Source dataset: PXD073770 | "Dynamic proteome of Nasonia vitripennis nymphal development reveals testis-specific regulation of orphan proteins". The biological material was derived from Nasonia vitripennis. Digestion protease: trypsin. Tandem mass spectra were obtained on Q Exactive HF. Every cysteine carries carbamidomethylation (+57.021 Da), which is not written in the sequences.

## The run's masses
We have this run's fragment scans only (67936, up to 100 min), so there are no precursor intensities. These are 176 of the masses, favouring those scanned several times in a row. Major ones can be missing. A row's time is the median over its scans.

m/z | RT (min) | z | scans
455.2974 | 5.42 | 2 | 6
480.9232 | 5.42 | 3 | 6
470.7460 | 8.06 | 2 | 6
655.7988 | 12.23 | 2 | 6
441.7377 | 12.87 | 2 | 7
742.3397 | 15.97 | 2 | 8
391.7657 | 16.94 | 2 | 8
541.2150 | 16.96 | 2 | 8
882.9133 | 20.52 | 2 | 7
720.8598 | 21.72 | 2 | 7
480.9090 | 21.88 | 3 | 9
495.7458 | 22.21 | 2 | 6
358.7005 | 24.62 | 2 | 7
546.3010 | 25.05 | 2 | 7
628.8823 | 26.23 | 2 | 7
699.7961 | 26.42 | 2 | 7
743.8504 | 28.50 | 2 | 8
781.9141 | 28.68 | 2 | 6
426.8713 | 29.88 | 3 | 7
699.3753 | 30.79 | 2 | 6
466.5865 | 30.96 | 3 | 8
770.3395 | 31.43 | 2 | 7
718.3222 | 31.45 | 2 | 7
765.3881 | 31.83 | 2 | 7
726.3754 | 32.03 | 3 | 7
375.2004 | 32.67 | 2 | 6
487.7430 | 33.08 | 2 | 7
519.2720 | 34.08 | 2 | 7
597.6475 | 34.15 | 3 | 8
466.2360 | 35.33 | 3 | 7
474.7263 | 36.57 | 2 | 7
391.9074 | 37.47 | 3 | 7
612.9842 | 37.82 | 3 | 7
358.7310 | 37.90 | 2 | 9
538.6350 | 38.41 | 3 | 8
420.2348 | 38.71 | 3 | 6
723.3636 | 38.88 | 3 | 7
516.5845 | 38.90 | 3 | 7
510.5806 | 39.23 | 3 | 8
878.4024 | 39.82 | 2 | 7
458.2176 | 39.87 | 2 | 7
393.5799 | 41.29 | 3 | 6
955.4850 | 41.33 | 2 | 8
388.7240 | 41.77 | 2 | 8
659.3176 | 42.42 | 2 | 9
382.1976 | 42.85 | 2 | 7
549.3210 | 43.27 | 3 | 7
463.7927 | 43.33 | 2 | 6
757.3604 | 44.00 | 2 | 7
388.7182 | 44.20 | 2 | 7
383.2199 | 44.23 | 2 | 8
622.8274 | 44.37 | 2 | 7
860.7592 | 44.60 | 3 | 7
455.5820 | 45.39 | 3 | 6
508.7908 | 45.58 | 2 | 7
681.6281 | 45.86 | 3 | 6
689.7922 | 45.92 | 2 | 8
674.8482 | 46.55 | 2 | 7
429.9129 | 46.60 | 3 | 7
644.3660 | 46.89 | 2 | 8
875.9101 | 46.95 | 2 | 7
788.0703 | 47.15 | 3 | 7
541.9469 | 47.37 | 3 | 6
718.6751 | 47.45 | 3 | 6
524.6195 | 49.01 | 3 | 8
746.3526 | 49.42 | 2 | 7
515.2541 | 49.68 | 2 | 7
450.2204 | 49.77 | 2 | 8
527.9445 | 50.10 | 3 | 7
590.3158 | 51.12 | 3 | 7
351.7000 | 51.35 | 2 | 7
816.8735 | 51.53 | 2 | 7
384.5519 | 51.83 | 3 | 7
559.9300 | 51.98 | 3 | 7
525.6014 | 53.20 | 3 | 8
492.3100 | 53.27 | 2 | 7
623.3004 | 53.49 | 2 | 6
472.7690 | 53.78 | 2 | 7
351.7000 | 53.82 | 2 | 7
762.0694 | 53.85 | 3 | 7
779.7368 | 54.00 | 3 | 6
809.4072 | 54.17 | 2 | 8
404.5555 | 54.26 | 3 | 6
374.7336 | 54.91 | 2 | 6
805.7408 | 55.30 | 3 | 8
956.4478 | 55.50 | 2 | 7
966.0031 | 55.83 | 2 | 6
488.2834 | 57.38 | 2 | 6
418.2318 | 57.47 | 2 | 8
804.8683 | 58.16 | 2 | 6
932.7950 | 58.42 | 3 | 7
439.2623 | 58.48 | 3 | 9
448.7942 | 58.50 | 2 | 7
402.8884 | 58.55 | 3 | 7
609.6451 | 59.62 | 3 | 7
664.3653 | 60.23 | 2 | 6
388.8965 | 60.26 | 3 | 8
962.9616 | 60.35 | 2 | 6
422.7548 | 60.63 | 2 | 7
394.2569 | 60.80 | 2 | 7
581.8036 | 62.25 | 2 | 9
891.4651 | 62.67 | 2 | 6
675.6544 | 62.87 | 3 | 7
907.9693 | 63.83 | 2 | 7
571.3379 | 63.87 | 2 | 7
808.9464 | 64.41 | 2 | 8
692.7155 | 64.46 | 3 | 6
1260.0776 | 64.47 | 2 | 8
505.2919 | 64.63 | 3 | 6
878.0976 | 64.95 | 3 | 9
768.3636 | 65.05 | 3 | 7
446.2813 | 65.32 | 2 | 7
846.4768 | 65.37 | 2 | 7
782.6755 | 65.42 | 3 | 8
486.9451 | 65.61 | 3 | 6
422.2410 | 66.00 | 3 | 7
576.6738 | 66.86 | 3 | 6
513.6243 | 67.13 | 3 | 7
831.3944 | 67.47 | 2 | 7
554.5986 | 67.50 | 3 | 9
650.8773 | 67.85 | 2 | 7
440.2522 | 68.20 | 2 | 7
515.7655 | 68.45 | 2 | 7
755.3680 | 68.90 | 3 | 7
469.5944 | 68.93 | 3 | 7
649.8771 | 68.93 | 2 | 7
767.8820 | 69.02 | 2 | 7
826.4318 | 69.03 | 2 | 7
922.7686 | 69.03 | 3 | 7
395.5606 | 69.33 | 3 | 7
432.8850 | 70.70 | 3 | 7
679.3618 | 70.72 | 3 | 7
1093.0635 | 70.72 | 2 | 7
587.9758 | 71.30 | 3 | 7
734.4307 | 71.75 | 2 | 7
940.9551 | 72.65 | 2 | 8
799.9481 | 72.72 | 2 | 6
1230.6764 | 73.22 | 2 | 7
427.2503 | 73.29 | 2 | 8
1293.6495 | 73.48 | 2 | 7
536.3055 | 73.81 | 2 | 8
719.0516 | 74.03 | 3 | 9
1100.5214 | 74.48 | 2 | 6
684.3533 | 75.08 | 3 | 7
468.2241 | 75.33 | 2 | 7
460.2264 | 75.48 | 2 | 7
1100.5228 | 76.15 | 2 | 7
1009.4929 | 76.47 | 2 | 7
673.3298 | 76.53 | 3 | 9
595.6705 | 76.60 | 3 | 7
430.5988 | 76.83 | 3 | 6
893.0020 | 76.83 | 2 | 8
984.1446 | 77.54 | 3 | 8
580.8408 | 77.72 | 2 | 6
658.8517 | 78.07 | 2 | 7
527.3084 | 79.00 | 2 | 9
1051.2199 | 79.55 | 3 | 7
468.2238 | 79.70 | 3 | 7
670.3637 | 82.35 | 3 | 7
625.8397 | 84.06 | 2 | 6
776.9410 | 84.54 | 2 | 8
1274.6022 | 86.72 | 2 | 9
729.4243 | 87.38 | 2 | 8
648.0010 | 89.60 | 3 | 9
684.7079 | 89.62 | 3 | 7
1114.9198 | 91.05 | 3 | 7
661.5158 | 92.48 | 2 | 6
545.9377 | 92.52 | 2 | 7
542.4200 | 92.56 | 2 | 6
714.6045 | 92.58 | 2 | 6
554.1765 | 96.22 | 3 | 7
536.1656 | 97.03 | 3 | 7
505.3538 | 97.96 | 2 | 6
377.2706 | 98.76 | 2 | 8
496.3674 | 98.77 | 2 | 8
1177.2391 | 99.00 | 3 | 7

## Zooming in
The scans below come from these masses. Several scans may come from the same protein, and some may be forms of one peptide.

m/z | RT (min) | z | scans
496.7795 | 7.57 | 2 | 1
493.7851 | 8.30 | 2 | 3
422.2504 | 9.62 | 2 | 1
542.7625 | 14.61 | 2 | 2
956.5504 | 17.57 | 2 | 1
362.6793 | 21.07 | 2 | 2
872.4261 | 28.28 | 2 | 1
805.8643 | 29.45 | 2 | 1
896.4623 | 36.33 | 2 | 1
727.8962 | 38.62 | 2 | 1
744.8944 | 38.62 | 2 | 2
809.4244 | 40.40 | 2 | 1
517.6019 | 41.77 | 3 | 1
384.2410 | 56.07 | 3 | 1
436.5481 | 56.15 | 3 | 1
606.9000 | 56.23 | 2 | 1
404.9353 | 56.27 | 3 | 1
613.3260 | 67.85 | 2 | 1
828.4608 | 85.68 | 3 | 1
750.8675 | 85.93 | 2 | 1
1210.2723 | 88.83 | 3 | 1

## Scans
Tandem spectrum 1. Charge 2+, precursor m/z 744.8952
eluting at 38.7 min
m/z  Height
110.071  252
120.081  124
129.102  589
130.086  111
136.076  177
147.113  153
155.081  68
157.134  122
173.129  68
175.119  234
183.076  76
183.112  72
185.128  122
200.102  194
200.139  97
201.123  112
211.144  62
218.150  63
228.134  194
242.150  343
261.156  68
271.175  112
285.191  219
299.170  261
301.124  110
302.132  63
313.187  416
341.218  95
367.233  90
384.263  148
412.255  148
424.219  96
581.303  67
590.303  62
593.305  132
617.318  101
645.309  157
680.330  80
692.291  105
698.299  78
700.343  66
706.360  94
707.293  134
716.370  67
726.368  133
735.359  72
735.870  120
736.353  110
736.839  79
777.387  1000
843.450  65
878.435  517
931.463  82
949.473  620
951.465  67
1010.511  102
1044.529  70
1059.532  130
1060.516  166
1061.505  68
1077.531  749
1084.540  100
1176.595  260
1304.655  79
Peptide matches:
* LAGAVQATPSPTGYR (prob. 99%)
Protein: small monomeric GTPase (A0A7M7PZ11)
Explained peaks: 175.12 (y(1)+), 593.31 (y(5)+), 680.33 (y(6)+), 777.39 (y(7)+), 878.44 (y(8)+), 949.47 (y(9)+), 1077.53 (y(10)+), 1176.60 (y(11)+), 1304.66 (y(13)+), 185.13 (b(2)+), 242.15 (b(3)+), 313.19 (b(4)+), 412.26 (b(5)+), 931.46 (y(9)-H2O+), 157.13 (a(2)+), 285.19 (a(4)+), 384.26 (a(5)+), 200.10 (QA internal), 200.14 (VQ-CO internal), 228.13 (VQ internal), 299.17 (AVQ internal), 136.08 (immonium Y)

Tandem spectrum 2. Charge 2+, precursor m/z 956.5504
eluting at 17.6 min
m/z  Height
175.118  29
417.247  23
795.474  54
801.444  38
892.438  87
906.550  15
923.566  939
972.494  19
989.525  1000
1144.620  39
Peptide matches: no peptide assigned

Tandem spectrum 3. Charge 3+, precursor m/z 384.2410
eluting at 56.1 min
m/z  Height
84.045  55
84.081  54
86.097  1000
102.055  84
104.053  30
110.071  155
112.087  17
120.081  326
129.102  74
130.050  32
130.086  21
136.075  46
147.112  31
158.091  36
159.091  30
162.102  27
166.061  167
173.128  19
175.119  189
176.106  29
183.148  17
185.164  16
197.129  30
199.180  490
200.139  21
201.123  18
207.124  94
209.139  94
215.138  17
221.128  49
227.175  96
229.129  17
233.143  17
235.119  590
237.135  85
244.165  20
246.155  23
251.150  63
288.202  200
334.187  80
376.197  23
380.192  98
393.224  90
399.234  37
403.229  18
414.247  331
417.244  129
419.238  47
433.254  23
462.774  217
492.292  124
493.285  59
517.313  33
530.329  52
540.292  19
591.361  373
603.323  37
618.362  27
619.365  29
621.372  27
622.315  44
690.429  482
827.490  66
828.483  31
Peptide matches:
* LLPHVVVFAR (prob. 99%)
Protein: Cation-transporting ATPase 13A1 (A0A7M6UEZ7)
Explained peaks: 175.12 (y(1)+), 246.16 (y(2)+), 393.22 (y(3)+), 492.29 (y(4)+), 591.36 (y(5)+), 690.43 (y(6)+), 827.49 (y(7)+), 414.25 (y(7)++), 462.77 (y(8)++), 227.18 (b(2)+), 158.09 (y(1)-NH3+), 229.13 (y(2)-NH3+), 376.20 (y(3)-NH3+), 199.18 (a(2)+), 207.12 (PH-CO internal), 209.14 (HV-CO internal), 235.12 (PH internal), 237.14 (HV internal), 334.19 (PHV internal), 433.25 (PHVV internal), 86.10 (immonium L/I), 110.07 (immonium H), 112.09 (immonium R-NH3), 120.08 (immonium F)

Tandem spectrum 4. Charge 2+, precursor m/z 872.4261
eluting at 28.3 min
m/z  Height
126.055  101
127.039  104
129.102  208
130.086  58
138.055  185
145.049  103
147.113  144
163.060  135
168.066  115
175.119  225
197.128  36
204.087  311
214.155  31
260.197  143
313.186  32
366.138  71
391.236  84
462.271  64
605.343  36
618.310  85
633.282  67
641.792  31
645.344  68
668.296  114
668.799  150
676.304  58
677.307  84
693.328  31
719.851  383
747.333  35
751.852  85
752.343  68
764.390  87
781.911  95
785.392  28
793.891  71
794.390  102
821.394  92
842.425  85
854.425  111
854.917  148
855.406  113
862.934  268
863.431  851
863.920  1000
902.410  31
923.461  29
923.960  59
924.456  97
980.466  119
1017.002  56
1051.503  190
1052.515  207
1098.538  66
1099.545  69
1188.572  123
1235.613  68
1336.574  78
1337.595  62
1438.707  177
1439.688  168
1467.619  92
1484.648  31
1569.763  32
Peptide matches:
* QLANEHATDSTNAMIK (prob. 90%)
Protein: Protein BCCIP homolog (116417824, A0A7M7G3T7)
Explained peaks: 147.11 (y(1)+), 260.20 (y(2)+), 391.24 (y(3)+), 462.27 (y(4)+), 764.39 (y(7)+), 980.47 (y(9)+), 1051.50 (y(10)+), 1188.57 (y(11)+), 751.85 (y(14)++), 313.19 (b(3)+), 693.33 (b(6)+), 641.79 (b(12)++), 677.31 (b(13)++), 1484.65 (b(14)+), 129.10 (y(1)-H2O+), 130.09 (y(1)-NH3+), 676.30 (b(6)-NH3+), 747.33 (b(7)-NH3+), 633.28 (b(12)-NH3++), 1336.57 (b(13)-NH3+), 668.30 (b(13)-H2O++), 668.80 (b(13)-NH3++), 1467.62 (b(14)-NH3+), 214.16 (a(2)+), 863.43 (parent-H2O++), 863.92 (parent-NH3++), 1052.52 (y(10)+ 13C)

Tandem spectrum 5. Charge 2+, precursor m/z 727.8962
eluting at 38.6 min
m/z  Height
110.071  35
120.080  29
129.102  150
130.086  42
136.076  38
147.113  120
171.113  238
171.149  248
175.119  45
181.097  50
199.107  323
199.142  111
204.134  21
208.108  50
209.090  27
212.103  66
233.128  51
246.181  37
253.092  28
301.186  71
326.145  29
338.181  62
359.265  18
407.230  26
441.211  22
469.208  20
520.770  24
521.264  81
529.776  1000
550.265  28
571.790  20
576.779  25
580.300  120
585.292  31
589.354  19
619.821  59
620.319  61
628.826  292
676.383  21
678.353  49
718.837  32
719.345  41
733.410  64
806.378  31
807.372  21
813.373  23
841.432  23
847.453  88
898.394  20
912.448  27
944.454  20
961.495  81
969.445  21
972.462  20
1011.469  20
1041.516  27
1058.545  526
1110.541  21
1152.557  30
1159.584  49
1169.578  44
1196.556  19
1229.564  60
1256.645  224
Peptide matches:
* VVPTPNNGSTELVK (prob. 99%)
Protein: Cation-transporting ATPase 13A1 (A0A7M6UEZ7)
Explained peaks: 147.11 (y(1)+), 246.18 (y(2)+), 359.27 (y(3)+), 589.35 (y(5)+), 676.38 (y(6)+), 733.41 (y(7)+), 847.45 (y(8)+), 961.50 (y(9)+), 1058.55 (y(10)+), 529.78 (y(10)++), 1159.58 (y(11)+), 580.30 (y(11)++), 1256.65 (y(12)+), 628.83 (y(12)++), 678.35 (y(13)++), 199.14 (b(2)+), 129.10 (y(1)-H2O+), 130.09 (y(1)-NH3+), 944.45 (y(9)-NH3+), 1041.52 (y(10)-NH3+), 520.77 (y(10)-H2O++), 521.26 (y(10)-NH3++), 571.79 (y(11)-NH3++), 619.82 (y(12)-H2O++), 620.32 (y(12)-NH3++), 171.15 (a(2)+), 171.11 (PT-CO internal), 181.10 (PT-H2O internal), 199.11 (PT internal), 212.10 (PN internal), 326.15 (PNN internal)

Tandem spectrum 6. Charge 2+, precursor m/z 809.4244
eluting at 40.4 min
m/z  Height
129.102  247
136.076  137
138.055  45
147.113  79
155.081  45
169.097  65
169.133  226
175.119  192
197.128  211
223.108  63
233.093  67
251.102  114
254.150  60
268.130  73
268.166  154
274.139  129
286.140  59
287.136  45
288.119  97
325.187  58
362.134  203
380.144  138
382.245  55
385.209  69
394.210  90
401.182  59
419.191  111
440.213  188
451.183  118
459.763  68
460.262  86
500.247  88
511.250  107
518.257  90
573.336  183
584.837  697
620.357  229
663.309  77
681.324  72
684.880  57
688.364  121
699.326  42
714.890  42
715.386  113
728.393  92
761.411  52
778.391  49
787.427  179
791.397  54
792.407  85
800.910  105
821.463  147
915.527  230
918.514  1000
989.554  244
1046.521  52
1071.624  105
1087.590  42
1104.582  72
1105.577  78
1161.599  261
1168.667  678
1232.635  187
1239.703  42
Peptide matches:
* STPVAGDAPPPAINGPR isolated at M+1 (prob. 99%)
Protein: Cation-transporting ATPase 13A1 (A0A7M6UEZ7)
Explained peaks: 175.12 (y(1)+), 821.46 (y(8)+), 918.51 (y(9)+), 459.76 (y(9)++), 989.55 (y(10)+), 1104.58 (y(11)+), 1161.60 (y(12)+), 1232.64 (y(13)+), 714.89 (y(15)++), 286.14 (b(3)+), 385.21 (b(4)+), 699.33 (b(8)+), 268.13 (b(3)-H2O+), 681.32 (b(8)-H2O+), 268.17 (PVA internal), 325.19 (PVAG internal), 440.21 (PVAGD internal), 511.25 (PVAGDA internal), 460.26 (y(9)++ 13C), 715.39 (y(15)++ 13C), 1105.58 (y(11)+ 13C)

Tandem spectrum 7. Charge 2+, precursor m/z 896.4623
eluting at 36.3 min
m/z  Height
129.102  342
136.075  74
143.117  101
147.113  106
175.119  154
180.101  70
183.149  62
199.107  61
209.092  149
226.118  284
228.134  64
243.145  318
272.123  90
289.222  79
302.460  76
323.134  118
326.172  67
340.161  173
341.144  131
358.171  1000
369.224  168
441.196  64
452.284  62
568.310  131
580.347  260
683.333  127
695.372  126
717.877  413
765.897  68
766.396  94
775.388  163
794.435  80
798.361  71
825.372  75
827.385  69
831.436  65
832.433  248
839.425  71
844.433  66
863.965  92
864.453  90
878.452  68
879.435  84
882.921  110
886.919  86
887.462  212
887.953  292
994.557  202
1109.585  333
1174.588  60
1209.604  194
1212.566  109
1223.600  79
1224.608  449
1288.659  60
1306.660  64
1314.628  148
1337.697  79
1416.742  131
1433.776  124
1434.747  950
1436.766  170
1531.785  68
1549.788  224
Peptide matches:
* LM[Oxidation]KDLEEQEQSVVVK isolated at M+1 (prob. 25%)
* LNLNGSPRSSRGGYASR (prob. 20%)
* LM[Oxidation]KDLEEQ[Deamidated]EQSVVVK (prob. 15%)
* LM[Oxidation]KDLEEQEQ[Deamidated]SVVVK (prob. 10%)
Protein: Cation-transporting ATPase 13A1 (A0A7M6UEZ7), if the peptide is right
Explained peaks under the best match: 147.11 (y(1)+), 1174.59 (y(10)+), 765.90 (y(13)++), 839.43 (y(14)++), 129.10 (y(1)-H2O+), 863.97 (parent-CH4SO++), 887.46 (parent-NH3++), 766.40 (y(13)++ 13C)

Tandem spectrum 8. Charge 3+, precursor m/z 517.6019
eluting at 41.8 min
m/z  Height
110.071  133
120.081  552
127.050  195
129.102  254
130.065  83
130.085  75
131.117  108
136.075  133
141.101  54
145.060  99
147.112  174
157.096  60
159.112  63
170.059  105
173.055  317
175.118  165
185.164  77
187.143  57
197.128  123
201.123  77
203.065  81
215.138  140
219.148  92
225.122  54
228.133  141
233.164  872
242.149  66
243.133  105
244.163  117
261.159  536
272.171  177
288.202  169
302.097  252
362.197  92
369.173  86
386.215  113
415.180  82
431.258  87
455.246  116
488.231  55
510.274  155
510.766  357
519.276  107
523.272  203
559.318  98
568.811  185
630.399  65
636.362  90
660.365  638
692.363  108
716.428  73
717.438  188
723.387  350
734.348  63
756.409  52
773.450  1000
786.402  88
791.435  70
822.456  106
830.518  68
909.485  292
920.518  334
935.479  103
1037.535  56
Peptide matches:
* GDELVQSVSLHNPR (prob. 99%)
Protein: Cation-transporting ATPase 13A1 (A0A7M6UEZ7)
Explained peaks: 175.12 (y(1)+), 272.17 (y(2)+), 386.22 (y(3)+), 523.27 (y(4)+), 723.39 (y(6)+), 362.20 (y(6)++), 822.46 (y(7)+), 909.49 (y(8)+), 455.25 (y(8)++), 1037.54 (y(9)+), 519.28 (y(9)++), 568.81 (y(10)++), 173.06 (b(2)+), 302.10 (b(3)+), 415.18 (b(4)+), 510.27 (y(9)-H2O++), 510.77 (y(9)-NH3++), 145.06 (a(2)+), 110.07 (immonium H)
Probably mixed in: IFITQQGVK/2 at m/z 517.31, with 147.11 (y(1)+), 261.16 (b(2)+), 431.26 (y(4)+), 559.32 (y(5)+), 660.37 (y(6)+), 773.45 (y(7)+), 920.52 (y(8)+)

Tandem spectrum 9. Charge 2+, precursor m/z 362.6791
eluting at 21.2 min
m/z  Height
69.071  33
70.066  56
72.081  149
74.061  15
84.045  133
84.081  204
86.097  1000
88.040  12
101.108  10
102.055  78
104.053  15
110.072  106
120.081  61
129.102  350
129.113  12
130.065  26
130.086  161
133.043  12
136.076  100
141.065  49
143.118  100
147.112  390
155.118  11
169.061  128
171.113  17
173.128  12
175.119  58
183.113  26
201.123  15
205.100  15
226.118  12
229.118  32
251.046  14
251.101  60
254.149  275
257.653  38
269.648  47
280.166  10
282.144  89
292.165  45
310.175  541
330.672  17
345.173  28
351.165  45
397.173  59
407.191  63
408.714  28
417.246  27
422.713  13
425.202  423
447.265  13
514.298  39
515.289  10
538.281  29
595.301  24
Peptide matches: no confident match

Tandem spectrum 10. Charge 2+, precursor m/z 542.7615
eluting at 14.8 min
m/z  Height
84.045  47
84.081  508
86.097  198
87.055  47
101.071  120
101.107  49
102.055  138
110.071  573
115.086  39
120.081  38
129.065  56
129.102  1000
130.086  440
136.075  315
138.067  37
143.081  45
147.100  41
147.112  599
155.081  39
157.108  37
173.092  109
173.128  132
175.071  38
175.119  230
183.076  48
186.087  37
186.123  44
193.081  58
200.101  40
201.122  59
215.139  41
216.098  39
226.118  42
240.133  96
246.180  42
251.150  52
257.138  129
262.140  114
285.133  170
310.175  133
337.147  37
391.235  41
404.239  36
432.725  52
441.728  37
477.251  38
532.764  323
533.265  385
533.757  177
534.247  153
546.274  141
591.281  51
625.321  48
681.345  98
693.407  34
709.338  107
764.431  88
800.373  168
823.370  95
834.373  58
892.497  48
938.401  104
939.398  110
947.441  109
Peptide matches:
* RQFNYNDK (prob. 99%)
Protein: Uncharacterized protein (100124169, A0A7M7GD94)
Explained peaks: 147.11 (y(1)+), 262.14 (y(2)+), 800.37 (y(6)+), 546.27 (b(4)+), 709.34 (b(5)+), 823.37 (b(6)+), 938.40 (b(7)+), 129.10 (y(1)-H2O+), 130.09 (y(1)-NH3+), 404.24 (a(3)+), 681.35 (a(5)+), 533.76 (parent-H2O++), 534.25 (parent-NH3++), 84.05 (immonium Q-NH3), 84.08 (immonium K-NH3), 87.06 (immonium N), 101.07 (immonium Q), 101.11 (immonium K), 120.08 (immonium F), 136.08 (immonium Y), 939.40 (b(7)+ 13C)

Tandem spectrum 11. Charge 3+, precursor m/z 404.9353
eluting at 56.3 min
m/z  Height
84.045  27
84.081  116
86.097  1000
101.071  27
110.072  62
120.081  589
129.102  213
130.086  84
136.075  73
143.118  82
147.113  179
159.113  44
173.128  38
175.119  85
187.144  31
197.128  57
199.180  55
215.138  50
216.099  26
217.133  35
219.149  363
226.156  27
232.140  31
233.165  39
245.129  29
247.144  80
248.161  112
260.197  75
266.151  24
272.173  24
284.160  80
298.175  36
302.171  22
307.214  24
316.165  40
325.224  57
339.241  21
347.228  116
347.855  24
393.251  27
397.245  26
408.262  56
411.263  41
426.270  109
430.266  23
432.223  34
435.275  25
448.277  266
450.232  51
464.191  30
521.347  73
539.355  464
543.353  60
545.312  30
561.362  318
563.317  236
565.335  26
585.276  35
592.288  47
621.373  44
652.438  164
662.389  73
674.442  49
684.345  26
Peptide matches:
* KPVTLILTSLK (prob. 99%)
Protein: Cation-transporting ATPase 13A1 (A0A7M6UEZ7)
Explained peaks: 147.11 (y(1)+), 260.20 (y(2)+), 347.23 (y(3)+), 448.28 (y(4)+), 561.36 (y(5)+), 674.44 (y(6)+), 226.16 (b(2)+), 325.22 (b(3)+), 426.27 (b(4)+), 539.36 (b(5)+), 652.44 (b(6)+), 129.10 (y(1)-H2O+), 130.09 (y(1)-NH3+), 430.27 (y(4)-H2O+), 543.35 (y(5)-H2O+), 307.21 (b(3)-H2O+), 408.26 (b(4)-H2O+), 521.35 (b(5)-H2O+), 187.14 (TL-CO internal), 197.13 (PV internal), 215.14 (TL internal), 284.16 (LTS-H2O internal), 298.18 (PVT internal), 302.17 (LTS internal), 411.26 (PVTL internal), 84.08 (immonium K-NH3), 86.10 (immonium L/I)

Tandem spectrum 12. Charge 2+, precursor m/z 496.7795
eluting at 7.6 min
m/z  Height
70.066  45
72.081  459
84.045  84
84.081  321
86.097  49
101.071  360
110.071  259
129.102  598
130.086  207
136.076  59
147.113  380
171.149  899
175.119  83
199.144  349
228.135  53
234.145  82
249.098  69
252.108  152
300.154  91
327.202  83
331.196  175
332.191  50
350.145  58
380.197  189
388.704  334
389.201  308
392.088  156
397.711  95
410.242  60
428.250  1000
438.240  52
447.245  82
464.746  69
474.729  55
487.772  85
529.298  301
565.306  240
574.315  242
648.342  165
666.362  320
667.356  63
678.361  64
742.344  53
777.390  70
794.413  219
Peptide matches:
* VVQHTPPSK (prob. 99%)
Protein: Cation-transporting ATPase 13A1 (A0A7M6UEZ7)
Explained peaks: 147.11 (y(1)+), 234.15 (y(2)+), 331.20 (y(3)+), 428.25 (y(4)+), 529.30 (y(5)+), 666.36 (y(6)+), 794.41 (y(7)+), 397.71 (y(7)++), 447.25 (y(8)++), 199.14 (b(2)+), 327.20 (b(3)+), 565.31 (b(5)+), 129.10 (y(1)-H2O+), 130.09 (y(1)-NH3+), 410.24 (y(4)-H2O+), 648.34 (y(6)-H2O+), 777.39 (y(7)-NH3+), 388.70 (y(7)-H2O++), 389.20 (y(7)-NH3++), 438.24 (y(8)-H2O++), 171.15 (a(2)+), 487.77 (parent-H2O++), 228.14 (VQ internal), 70.07 (immonium P), 72.08 (immonium V), 84.05 (immonium Q-NH3), 84.08 (immonium K-NH3), 101.07 (immonium Q), 110.07 (immonium H)

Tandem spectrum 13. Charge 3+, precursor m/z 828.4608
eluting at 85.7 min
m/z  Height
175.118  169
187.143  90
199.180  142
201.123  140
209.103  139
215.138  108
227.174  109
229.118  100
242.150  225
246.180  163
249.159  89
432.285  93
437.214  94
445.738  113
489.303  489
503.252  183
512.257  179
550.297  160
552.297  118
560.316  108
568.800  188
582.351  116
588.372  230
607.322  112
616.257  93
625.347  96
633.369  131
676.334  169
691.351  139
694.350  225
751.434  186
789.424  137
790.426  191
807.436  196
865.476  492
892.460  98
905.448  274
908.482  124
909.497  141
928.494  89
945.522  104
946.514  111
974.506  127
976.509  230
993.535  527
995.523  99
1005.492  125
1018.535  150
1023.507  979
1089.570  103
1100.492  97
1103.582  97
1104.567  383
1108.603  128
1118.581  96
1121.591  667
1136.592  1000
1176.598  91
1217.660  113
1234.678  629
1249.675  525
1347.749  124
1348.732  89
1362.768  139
Peptide matches:
* AHIDLGSLTDLIIQQNYVGSVVK (prob. 90%)
Protein: Protein BCCIP homolog (116417824, A0A7M7G3T7)
Explained peaks: 246.18 (y(2)+), 432.29 (y(4)+), 489.30 (y(5)+), 588.37 (y(6)+), 751.43 (y(7)+), 865.48 (y(8)+), 993.54 (y(9)+), 1121.59 (y(10)+), 1234.68 (y(11)+), 209.10 (b(2)+), 437.21 (b(4)+), 550.30 (b(5)+), 607.32 (b(6)+), 694.35 (b(7)+), 807.44 (b(8)+), 908.48 (b(9)+), 1023.51 (b(10)+), 512.26 (b(10)++), 1136.59 (b(11)+), 568.80 (b(11)++), 1249.68 (b(12)+), 625.35 (b(12)++), 1362.77 (b(13)+), 976.51 (y(9)-NH3+), 1103.58 (y(10)-H2O+), 1104.57 (y(10)-NH3+), 552.30 (y(10)-H2O++), 1217.66 (y(11)-NH3+), 676.33 (b(7)-H2O+), 789.42 (b(8)-H2O+), 445.74 (b(9)-H2O++), 1005.49 (b(10)-H2O+), 503.25 (b(10)-H2O++), 1118.58 (b(11)-H2O+), 1108.60 (a(11)+), 187.14 (LT-CO internal), 199.18 (LI-CO internal), 201.12 (SL internal), 215.14 (LT internal), 227.17 (LI internal), 229.12 (ID internal), 242.15 (IQ internal)

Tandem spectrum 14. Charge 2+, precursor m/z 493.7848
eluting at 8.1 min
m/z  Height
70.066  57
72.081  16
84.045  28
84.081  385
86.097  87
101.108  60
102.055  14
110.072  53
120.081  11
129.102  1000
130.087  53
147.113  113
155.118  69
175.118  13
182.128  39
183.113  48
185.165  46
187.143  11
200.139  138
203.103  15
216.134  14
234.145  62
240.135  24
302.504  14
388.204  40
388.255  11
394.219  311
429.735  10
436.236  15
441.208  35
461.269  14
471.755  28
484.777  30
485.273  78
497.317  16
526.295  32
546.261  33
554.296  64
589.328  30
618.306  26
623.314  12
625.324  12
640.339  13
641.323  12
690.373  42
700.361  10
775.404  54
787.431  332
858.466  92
Peptide matches:
* KAPTQNISK (prob. 99%)
Protein: Uncharacterized protein (100124169, A0A7M7GD94)
Explained peaks: 147.11 (y(1)+), 234.15 (y(2)+), 461.27 (y(4)+), 589.33 (y(5)+), 690.37 (y(6)+), 787.43 (y(7)+), 394.22 (y(7)++), 858.47 (y(8)+), 429.74 (y(8)++), 200.14 (b(2)+), 526.30 (b(5)+), 640.34 (b(6)+), 129.10 (y(1)-H2O+), 130.09 (y(1)-NH3+), 216.13 (y(2)-H2O+), 182.13 (b(2)-H2O+), 183.11 (b(2)-NH3+), 623.31 (b(6)-NH3+), 101.11 (a(1)+), 484.78 (parent-H2O++), 485.27 (parent-NH3++), 441.21 (PTQN internal), 641.32 (PTQNIS internal), 70.07 (immonium P), 84.05 (immonium Q-NH3), 84.08 (immonium K-NH3), 86.10 (immonium L/I)

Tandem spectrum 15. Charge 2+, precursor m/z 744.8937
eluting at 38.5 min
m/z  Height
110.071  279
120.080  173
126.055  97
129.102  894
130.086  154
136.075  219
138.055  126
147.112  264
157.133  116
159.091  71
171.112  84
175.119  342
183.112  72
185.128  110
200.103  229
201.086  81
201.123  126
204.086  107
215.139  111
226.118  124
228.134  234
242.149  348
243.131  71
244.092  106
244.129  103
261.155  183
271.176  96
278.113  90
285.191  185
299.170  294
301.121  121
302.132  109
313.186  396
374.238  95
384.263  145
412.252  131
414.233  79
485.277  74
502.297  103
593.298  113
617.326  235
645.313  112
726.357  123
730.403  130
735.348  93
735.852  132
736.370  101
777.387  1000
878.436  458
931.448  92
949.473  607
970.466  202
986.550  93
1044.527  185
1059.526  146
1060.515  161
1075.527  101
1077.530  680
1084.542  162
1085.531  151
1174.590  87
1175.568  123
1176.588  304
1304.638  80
Same precursor as scan 1 and at about the same time. The peaks in common include that scan's b(5)+, y(1)+, y(5)+, y(7)+, y(8)+, y(9)+, y(10)+ and y(11)+.
Peptide matches:
* LAGAVQATPSPTGYR (prob. 99%)
Protein: small monomeric GTPase (A0A7M7PZ11)
Explained peaks: 175.12 (y(1)+), 593.30 (y(5)+), 777.39 (y(7)+), 878.44 (y(8)+), 949.47 (y(9)+), 1077.53 (y(10)+), 1176.59 (y(11)+), 185.13 (b(2)+), 242.15 (b(3)+), 313.19 (b(4)+), 412.25 (b(5)+), 1059.53 (y(10)-H2O+), 157.13 (a(2)+), 285.19 (a(4)+), 171.11 (AV internal), 200.10 (QA internal), 228.13 (VQ internal), 299.17 (AVQ internal), 136.08 (immonium Y)

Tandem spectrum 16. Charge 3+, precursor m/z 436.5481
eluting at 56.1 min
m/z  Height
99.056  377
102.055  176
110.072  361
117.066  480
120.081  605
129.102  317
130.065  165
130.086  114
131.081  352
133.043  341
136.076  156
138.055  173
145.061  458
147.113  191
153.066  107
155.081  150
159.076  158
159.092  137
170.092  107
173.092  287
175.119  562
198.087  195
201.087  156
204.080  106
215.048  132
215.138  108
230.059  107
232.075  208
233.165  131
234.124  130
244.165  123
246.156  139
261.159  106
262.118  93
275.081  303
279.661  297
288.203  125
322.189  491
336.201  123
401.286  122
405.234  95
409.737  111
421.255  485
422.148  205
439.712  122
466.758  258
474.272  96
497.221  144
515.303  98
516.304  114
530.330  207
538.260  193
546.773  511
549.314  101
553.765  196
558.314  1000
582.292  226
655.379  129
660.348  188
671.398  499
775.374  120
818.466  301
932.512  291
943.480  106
Peptide matches:
* GSACNFLHVFR (prob. 99%)
Protein: Uncharacterized protein (100124169, A0A7M7GD94)
Explained peaks: 175.12 (y(1)+), 322.19 (y(2)+), 421.26 (y(3)+), 558.31 (y(4)+), 279.66 (y(4)++), 671.40 (y(5)+), 336.20 (y(5)++), 818.47 (y(6)+), 409.74 (y(6)++), 932.51 (y(7)+), 466.76 (y(7)++), 546.77 (y(8)++), 582.29 (y(9)++), 145.06 (b(2)+), 538.26 (y(8)-NH3++), 198.09 (b(3)-H2O+), 117.07 (a(2)+), 131.08 (SA-CO internal), 159.08 (SA internal), 204.08 (AC-CO internal), 232.08 (AC internal), 233.17 (FL-CO internal), 234.12 (NF-CO internal), 261.16 (FL internal), 262.12 (NF internal), 275.08 (CN internal), 422.15 (CNF internal), 110.07 (immonium H), 120.08 (immonium F), 133.04 (immonium C(cam))

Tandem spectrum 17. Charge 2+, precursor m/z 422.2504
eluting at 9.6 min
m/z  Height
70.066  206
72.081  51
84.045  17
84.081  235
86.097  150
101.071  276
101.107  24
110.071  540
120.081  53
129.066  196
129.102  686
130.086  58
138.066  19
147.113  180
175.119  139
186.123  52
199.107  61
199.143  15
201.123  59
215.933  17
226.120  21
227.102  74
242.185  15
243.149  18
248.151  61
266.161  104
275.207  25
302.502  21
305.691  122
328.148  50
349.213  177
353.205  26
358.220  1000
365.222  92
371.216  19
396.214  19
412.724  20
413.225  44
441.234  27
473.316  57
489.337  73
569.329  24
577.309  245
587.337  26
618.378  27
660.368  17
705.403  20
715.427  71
Peptide matches:
* GAPETLKK (prob. 99%)
Protein: Cation-transporting ATPase 13A1 (A0A7M6UEZ7)
Explained peaks: 147.11 (y(1)+), 275.21 (y(2)+), 489.34 (y(4)+), 618.38 (y(5)+), 715.43 (y(6)+), 358.22 (y(6)++), 129.07 (b(2)+), 226.12 (b(3)+), 129.10 (y(1)-H2O+), 130.09 (y(1)-NH3+), 349.21 (y(6)-H2O++), 101.07 (a(2)+), 199.11 (PE-CO internal), 227.10 (PE internal), 242.19 (LK internal), 328.15 (PET internal), 441.23 (PETL internal), 569.33 (PETLK internal), 70.07 (immonium P), 84.05 (immonium E-H2O), 84.08 (immonium K-NH3), 86.10 (immonium L/I), 101.11 (immonium K)

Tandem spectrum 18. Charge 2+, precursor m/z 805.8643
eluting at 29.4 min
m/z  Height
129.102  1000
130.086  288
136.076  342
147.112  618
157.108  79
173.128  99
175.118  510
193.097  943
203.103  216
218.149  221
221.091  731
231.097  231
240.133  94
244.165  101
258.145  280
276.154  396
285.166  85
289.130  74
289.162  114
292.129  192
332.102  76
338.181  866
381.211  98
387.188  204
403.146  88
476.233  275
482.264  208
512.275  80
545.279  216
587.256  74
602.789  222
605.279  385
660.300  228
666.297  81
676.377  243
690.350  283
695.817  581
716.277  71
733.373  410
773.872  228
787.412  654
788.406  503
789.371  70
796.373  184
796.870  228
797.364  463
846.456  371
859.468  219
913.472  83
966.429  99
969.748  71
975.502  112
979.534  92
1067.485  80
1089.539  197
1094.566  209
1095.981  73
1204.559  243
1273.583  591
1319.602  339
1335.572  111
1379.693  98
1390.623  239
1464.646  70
Peptide matches:
* GYADDNEIKEAEEK (prob. 99%)
Protein: Cation-transporting ATPase 13A1 (A0A7M6UEZ7)
Explained peaks: 147.11 (y(1)+), 276.15 (y(2)+), 476.23 (y(4)+), 605.28 (y(5)+), 733.37 (y(6)+), 846.46 (y(7)+), 975.50 (y(8)+), 1089.54 (y(9)+), 545.28 (y(9)++), 1204.56 (y(10)+), 602.79 (y(10)++), 1319.60 (y(11)+), 660.30 (y(11)++), 1390.62 (y(12)+), 695.82 (y(12)++), 221.09 (b(2)+), 292.13 (b(3)+), 1335.57 (b(12)+), 129.10 (y(1)-H2O+), 130.09 (y(1)-NH3+), 258.15 (y(2)-H2O+), 387.19 (y(3)-H2O+), 193.10 (a(2)+), 136.08 (immonium Y)

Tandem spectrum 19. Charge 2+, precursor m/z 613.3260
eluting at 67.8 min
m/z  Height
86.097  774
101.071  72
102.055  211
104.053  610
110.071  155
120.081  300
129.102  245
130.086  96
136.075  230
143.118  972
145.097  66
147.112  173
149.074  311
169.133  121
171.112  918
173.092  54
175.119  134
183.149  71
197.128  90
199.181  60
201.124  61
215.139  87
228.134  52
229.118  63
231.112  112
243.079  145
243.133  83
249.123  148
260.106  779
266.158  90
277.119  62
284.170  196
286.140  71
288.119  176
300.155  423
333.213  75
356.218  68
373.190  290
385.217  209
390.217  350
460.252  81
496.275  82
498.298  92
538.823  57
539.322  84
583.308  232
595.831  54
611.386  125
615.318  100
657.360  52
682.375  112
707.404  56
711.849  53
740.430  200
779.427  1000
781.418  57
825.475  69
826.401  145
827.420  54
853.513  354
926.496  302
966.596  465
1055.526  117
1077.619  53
Peptide matches:
* GLEFPVSYSVK (prob. 99%)
Protein: Cation-transporting ATPase 13A1 (A0A7M6UEZ7)
Explained peaks: 147.11 (y(1)+), 333.21 (y(3)+), 496.28 (y(4)+), 583.31 (y(5)+), 682.38 (y(6)+), 779.43 (y(7)+), 390.22 (y(7)++), 926.50 (y(8)+), 171.11 (b(2)+), 300.16 (b(3)+), 129.10 (y(1)-H2O+), 130.09 (y(1)-NH3+), 143.12 (a(2)+), 169.13 (PV-CO internal), 197.13 (PV internal), 215.14 (LE-CO internal), 243.13 (LE internal), 249.12 (EF-CO internal), 277.12 (EF internal), 86.10 (immonium L/I), 102.06 (immonium E), 120.08 (immonium F), 136.08 (immonium Y)
Probably mixed in: MQLLEIITHK/2 at m/z 613.35, with 260.11 (b(2)+), 284.17 (y(2)+), 373.19 (b(3)+), 385.22 (y(3)+), 611.39 (y(5)+), 615.32 (b(5)+), 740.43 (y(6)+), 853.51 (y(7)+), 966.60 (y(8)+)

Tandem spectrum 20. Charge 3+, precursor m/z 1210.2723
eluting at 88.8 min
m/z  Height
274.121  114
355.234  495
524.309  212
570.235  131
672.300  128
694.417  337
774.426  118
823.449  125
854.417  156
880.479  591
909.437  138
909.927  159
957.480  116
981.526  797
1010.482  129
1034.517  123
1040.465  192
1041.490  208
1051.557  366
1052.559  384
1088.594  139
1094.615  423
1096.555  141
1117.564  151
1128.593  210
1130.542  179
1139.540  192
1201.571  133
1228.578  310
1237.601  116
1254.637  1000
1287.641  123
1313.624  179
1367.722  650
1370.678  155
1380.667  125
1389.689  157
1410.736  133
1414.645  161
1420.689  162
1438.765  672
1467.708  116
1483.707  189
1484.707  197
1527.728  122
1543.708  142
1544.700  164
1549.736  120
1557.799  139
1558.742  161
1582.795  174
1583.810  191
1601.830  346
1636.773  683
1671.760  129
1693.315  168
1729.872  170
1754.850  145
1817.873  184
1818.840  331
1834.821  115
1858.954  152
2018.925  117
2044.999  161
Peptide matches:
* IQLPIEDDSEKTNVWEQYALCITGEGLTYLK isolated at M+2 (prob. 99%)
Protein: Cation-transporting ATPase 13A1 (A0A7M6UEZ7)
Explained peaks: 524.31 (y(4)+), 823.45 (y(7)+), 880.48 (y(8)+), 981.53 (y(9)+), 1094.62 (y(10)+), 1254.64 (y(11)+), 1367.72 (y(12)+), 1438.77 (y(13)+), 1601.83 (y(14)+), 1729.87 (y(15)+), 1858.95 (y(16)+), 2045.00 (y(17)+), 1636.77 (y(28)++), 1693.32 (y(29)++), 355.23 (b(3)+), 694.42 (b(6)+), 1483.71 (b(13)+), 1582.80 (b(14)+), 1130.54 (b(19)++), 1237.60 (y(11)-NH3+), 1583.81 (y(14)-H2O+), 1543.71 (b(27)-NH3++), 274.12 (LC internal), 1484.71 (b(13)+ 13C)

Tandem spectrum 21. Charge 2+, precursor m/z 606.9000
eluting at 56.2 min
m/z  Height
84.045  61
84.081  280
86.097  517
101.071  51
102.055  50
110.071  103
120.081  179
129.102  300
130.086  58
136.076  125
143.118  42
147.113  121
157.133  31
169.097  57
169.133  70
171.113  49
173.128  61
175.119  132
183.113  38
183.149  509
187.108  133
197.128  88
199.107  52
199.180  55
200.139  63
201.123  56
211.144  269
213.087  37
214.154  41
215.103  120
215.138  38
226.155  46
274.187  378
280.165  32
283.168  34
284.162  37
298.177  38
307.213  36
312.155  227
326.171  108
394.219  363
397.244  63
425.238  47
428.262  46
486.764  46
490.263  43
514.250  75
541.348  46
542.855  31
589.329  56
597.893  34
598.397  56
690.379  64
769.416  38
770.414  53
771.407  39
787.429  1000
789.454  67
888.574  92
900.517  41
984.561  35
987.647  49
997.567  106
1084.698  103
Peptide matches:
* KPVTLILTSLK (prob. 90%)
Protein: Cation-transporting ATPase 13A1 (A0A7M6UEZ7)
Explained peaks: 147.11 (y(1)+), 888.57 (y(8)+), 987.65 (y(9)+), 1084.70 (y(10)+), 542.86 (y(10)++), 226.16 (b(2)+), 129.10 (y(1)-H2O+), 130.09 (y(1)-NH3+), 307.21 (b(3)-H2O+), 597.89 (parent-H2O++), 84.08 (immonium K-NH3), 86.10 (immonium L/I)
Probably mixed in: VDPLPTVTDVR/2 at m/z 606.34, with 175.12 (y(1)+), 215.10 (b(2)+), 274.19 (y(2)+), 312.16 (b(3)+), 425.24 (b(4)+), 490.26 (y(4)+), 589.33 (y(5)+), 690.38 (y(6)+), 787.43 (y(7)+), 900.52 (y(8)+), 997.57 (y(9)+)

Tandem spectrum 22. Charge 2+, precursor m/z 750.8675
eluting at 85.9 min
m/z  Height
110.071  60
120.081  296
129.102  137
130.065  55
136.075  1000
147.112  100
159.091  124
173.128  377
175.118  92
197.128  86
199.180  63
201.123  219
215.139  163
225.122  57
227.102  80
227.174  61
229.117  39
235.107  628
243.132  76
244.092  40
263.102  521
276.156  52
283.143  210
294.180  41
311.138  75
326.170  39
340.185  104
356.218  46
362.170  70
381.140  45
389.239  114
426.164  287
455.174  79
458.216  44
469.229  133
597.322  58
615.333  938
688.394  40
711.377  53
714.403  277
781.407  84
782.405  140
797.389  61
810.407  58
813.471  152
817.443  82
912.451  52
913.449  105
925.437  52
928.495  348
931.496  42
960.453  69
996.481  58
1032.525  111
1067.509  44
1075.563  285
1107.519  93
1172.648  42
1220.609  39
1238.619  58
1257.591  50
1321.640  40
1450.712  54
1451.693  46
Peptide matches:
* DFYFDVVPELEK (prob. 99%)
Protein: Uncharacterized protein (100124169, A0A7M7GD94)
Explained peaks: 147.11 (y(1)+), 276.16 (y(2)+), 389.24 (y(3)+), 615.33 (y(5)+), 714.40 (y(6)+), 813.47 (y(7)+), 928.50 (y(8)+), 1075.56 (y(9)+), 1238.62 (y(10)+), 263.10 (b(2)+), 426.16 (b(3)+), 129.10 (y(1)-H2O+), 597.32 (y(5)-H2O+), 1220.61 (y(10)-H2O+), 235.11 (a(2)+), 197.13 (VP internal), 215.14 (EL-CO internal), 225.12 (EL-H2O internal), 227.10 (PE internal), 243.13 (EL internal), 283.14 (FY-CO internal), 311.14 (FY internal), 326.17 (VPE internal), 340.19 (PEL internal), 362.17 (FDV internal), 469.23 (PELE internal), 120.08 (immonium F), 136.08 (immonium Y)

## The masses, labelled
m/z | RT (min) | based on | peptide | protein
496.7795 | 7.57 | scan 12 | VVQHTPPSK | Cation-transporting ATPase 13A1 (A0A7M6UEZ7)
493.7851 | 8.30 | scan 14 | KAPTQNISK | Uncharacterized protein (A0A7M7GD94)
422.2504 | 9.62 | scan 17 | GAPETLKK | Cation-transporting ATPase 13A1 (A0A7M6UEZ7)
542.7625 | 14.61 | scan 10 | RQFNYNDK | Uncharacterized protein (A0A7M7GD94)
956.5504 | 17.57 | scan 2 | unknown | -
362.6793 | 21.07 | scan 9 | unknown | -
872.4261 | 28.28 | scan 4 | QLANEHATDSTNAMIK | Protein BCCIP homolog (A0A7M7G3T7)
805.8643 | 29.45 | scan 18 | GYADDNEIKEAEEK | Cation-transporting ATPase 13A1 (A0A7M6UEZ7)
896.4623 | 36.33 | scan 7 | LM[Oxidation]KDLEEQEQSVVVK isolated at M+1 (only a guess) | Cation-transporting ATPase 13A1 (A0A7M6UEZ7), if the peptide is right
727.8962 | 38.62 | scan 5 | VVPTPNNGSTELVK | Cation-transporting ATPase 13A1 (A0A7M6UEZ7)
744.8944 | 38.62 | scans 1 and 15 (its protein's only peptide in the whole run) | LAGAVQATPSPTGYR | small monomeric GTPase (A0A7M7PZ11) (rests on one peptide)
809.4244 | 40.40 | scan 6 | STPVAGDAPPPAINGPR isolated at M+1 | Cation-transporting ATPase 13A1 (A0A7M6UEZ7)
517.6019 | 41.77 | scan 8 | GDELVQSVSLHNPR | Cation-transporting ATPase 13A1 (A0A7M6UEZ7)
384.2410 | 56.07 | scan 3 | LLPHVVVFAR | Cation-transporting ATPase 13A1 (A0A7M6UEZ7)
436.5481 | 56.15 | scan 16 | GSACNFLHVFR | Uncharacterized protein (A0A7M7GD94)
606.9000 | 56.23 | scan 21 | KPVTLILTSLK | Cation-transporting ATPase 13A1 (A0A7M6UEZ7)
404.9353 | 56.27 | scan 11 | KPVTLILTSLK | Cation-transporting ATPase 13A1 (A0A7M6UEZ7)
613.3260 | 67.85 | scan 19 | GLEFPVSYSVK | Cation-transporting ATPase 13A1 (A0A7M6UEZ7)
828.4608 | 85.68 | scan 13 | AHIDLGSLTDLIIQQNYVGSVVK | Protein BCCIP homolog (A0A7M7G3T7)
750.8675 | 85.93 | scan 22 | DFYFDVVPELEK | Uncharacterized protein (A0A7M7GD94)
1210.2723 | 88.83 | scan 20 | IQLPIEDDSEKTNVWEQYALCITGEGLTYLK isolated at M+2 | Cation-transporting ATPase 13A1 (A0A7M6UEZ7)

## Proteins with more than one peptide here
- Scans 3, 5, 6, 8, 11, 12, 17, 18, 19, 20 and 21: 10 peptides of Cation-transporting ATPase 13A1 (A0A7M6UEZ7). These scans cover residues 12-25, 104-117, 146-156, 163-176, 345-353, 609-616, 721-731, 744-774, 784-793 and 848-864 of its 1164 residues. Scan 7 may belong here too.
- Scans 4 and 13: 2 peptides of Protein BCCIP homolog (116417824, A0A7M7G3T7). These scans cover residues 74-96 and 141-156 of its 306 residues.
- Scans 10, 14, 16 and 22: 4 peptides of Uncharacterized protein (100124169, A0A7M7GD94). These scans cover residues 240-251, 322-332, 468-475 and 620-628 of its 721 residues.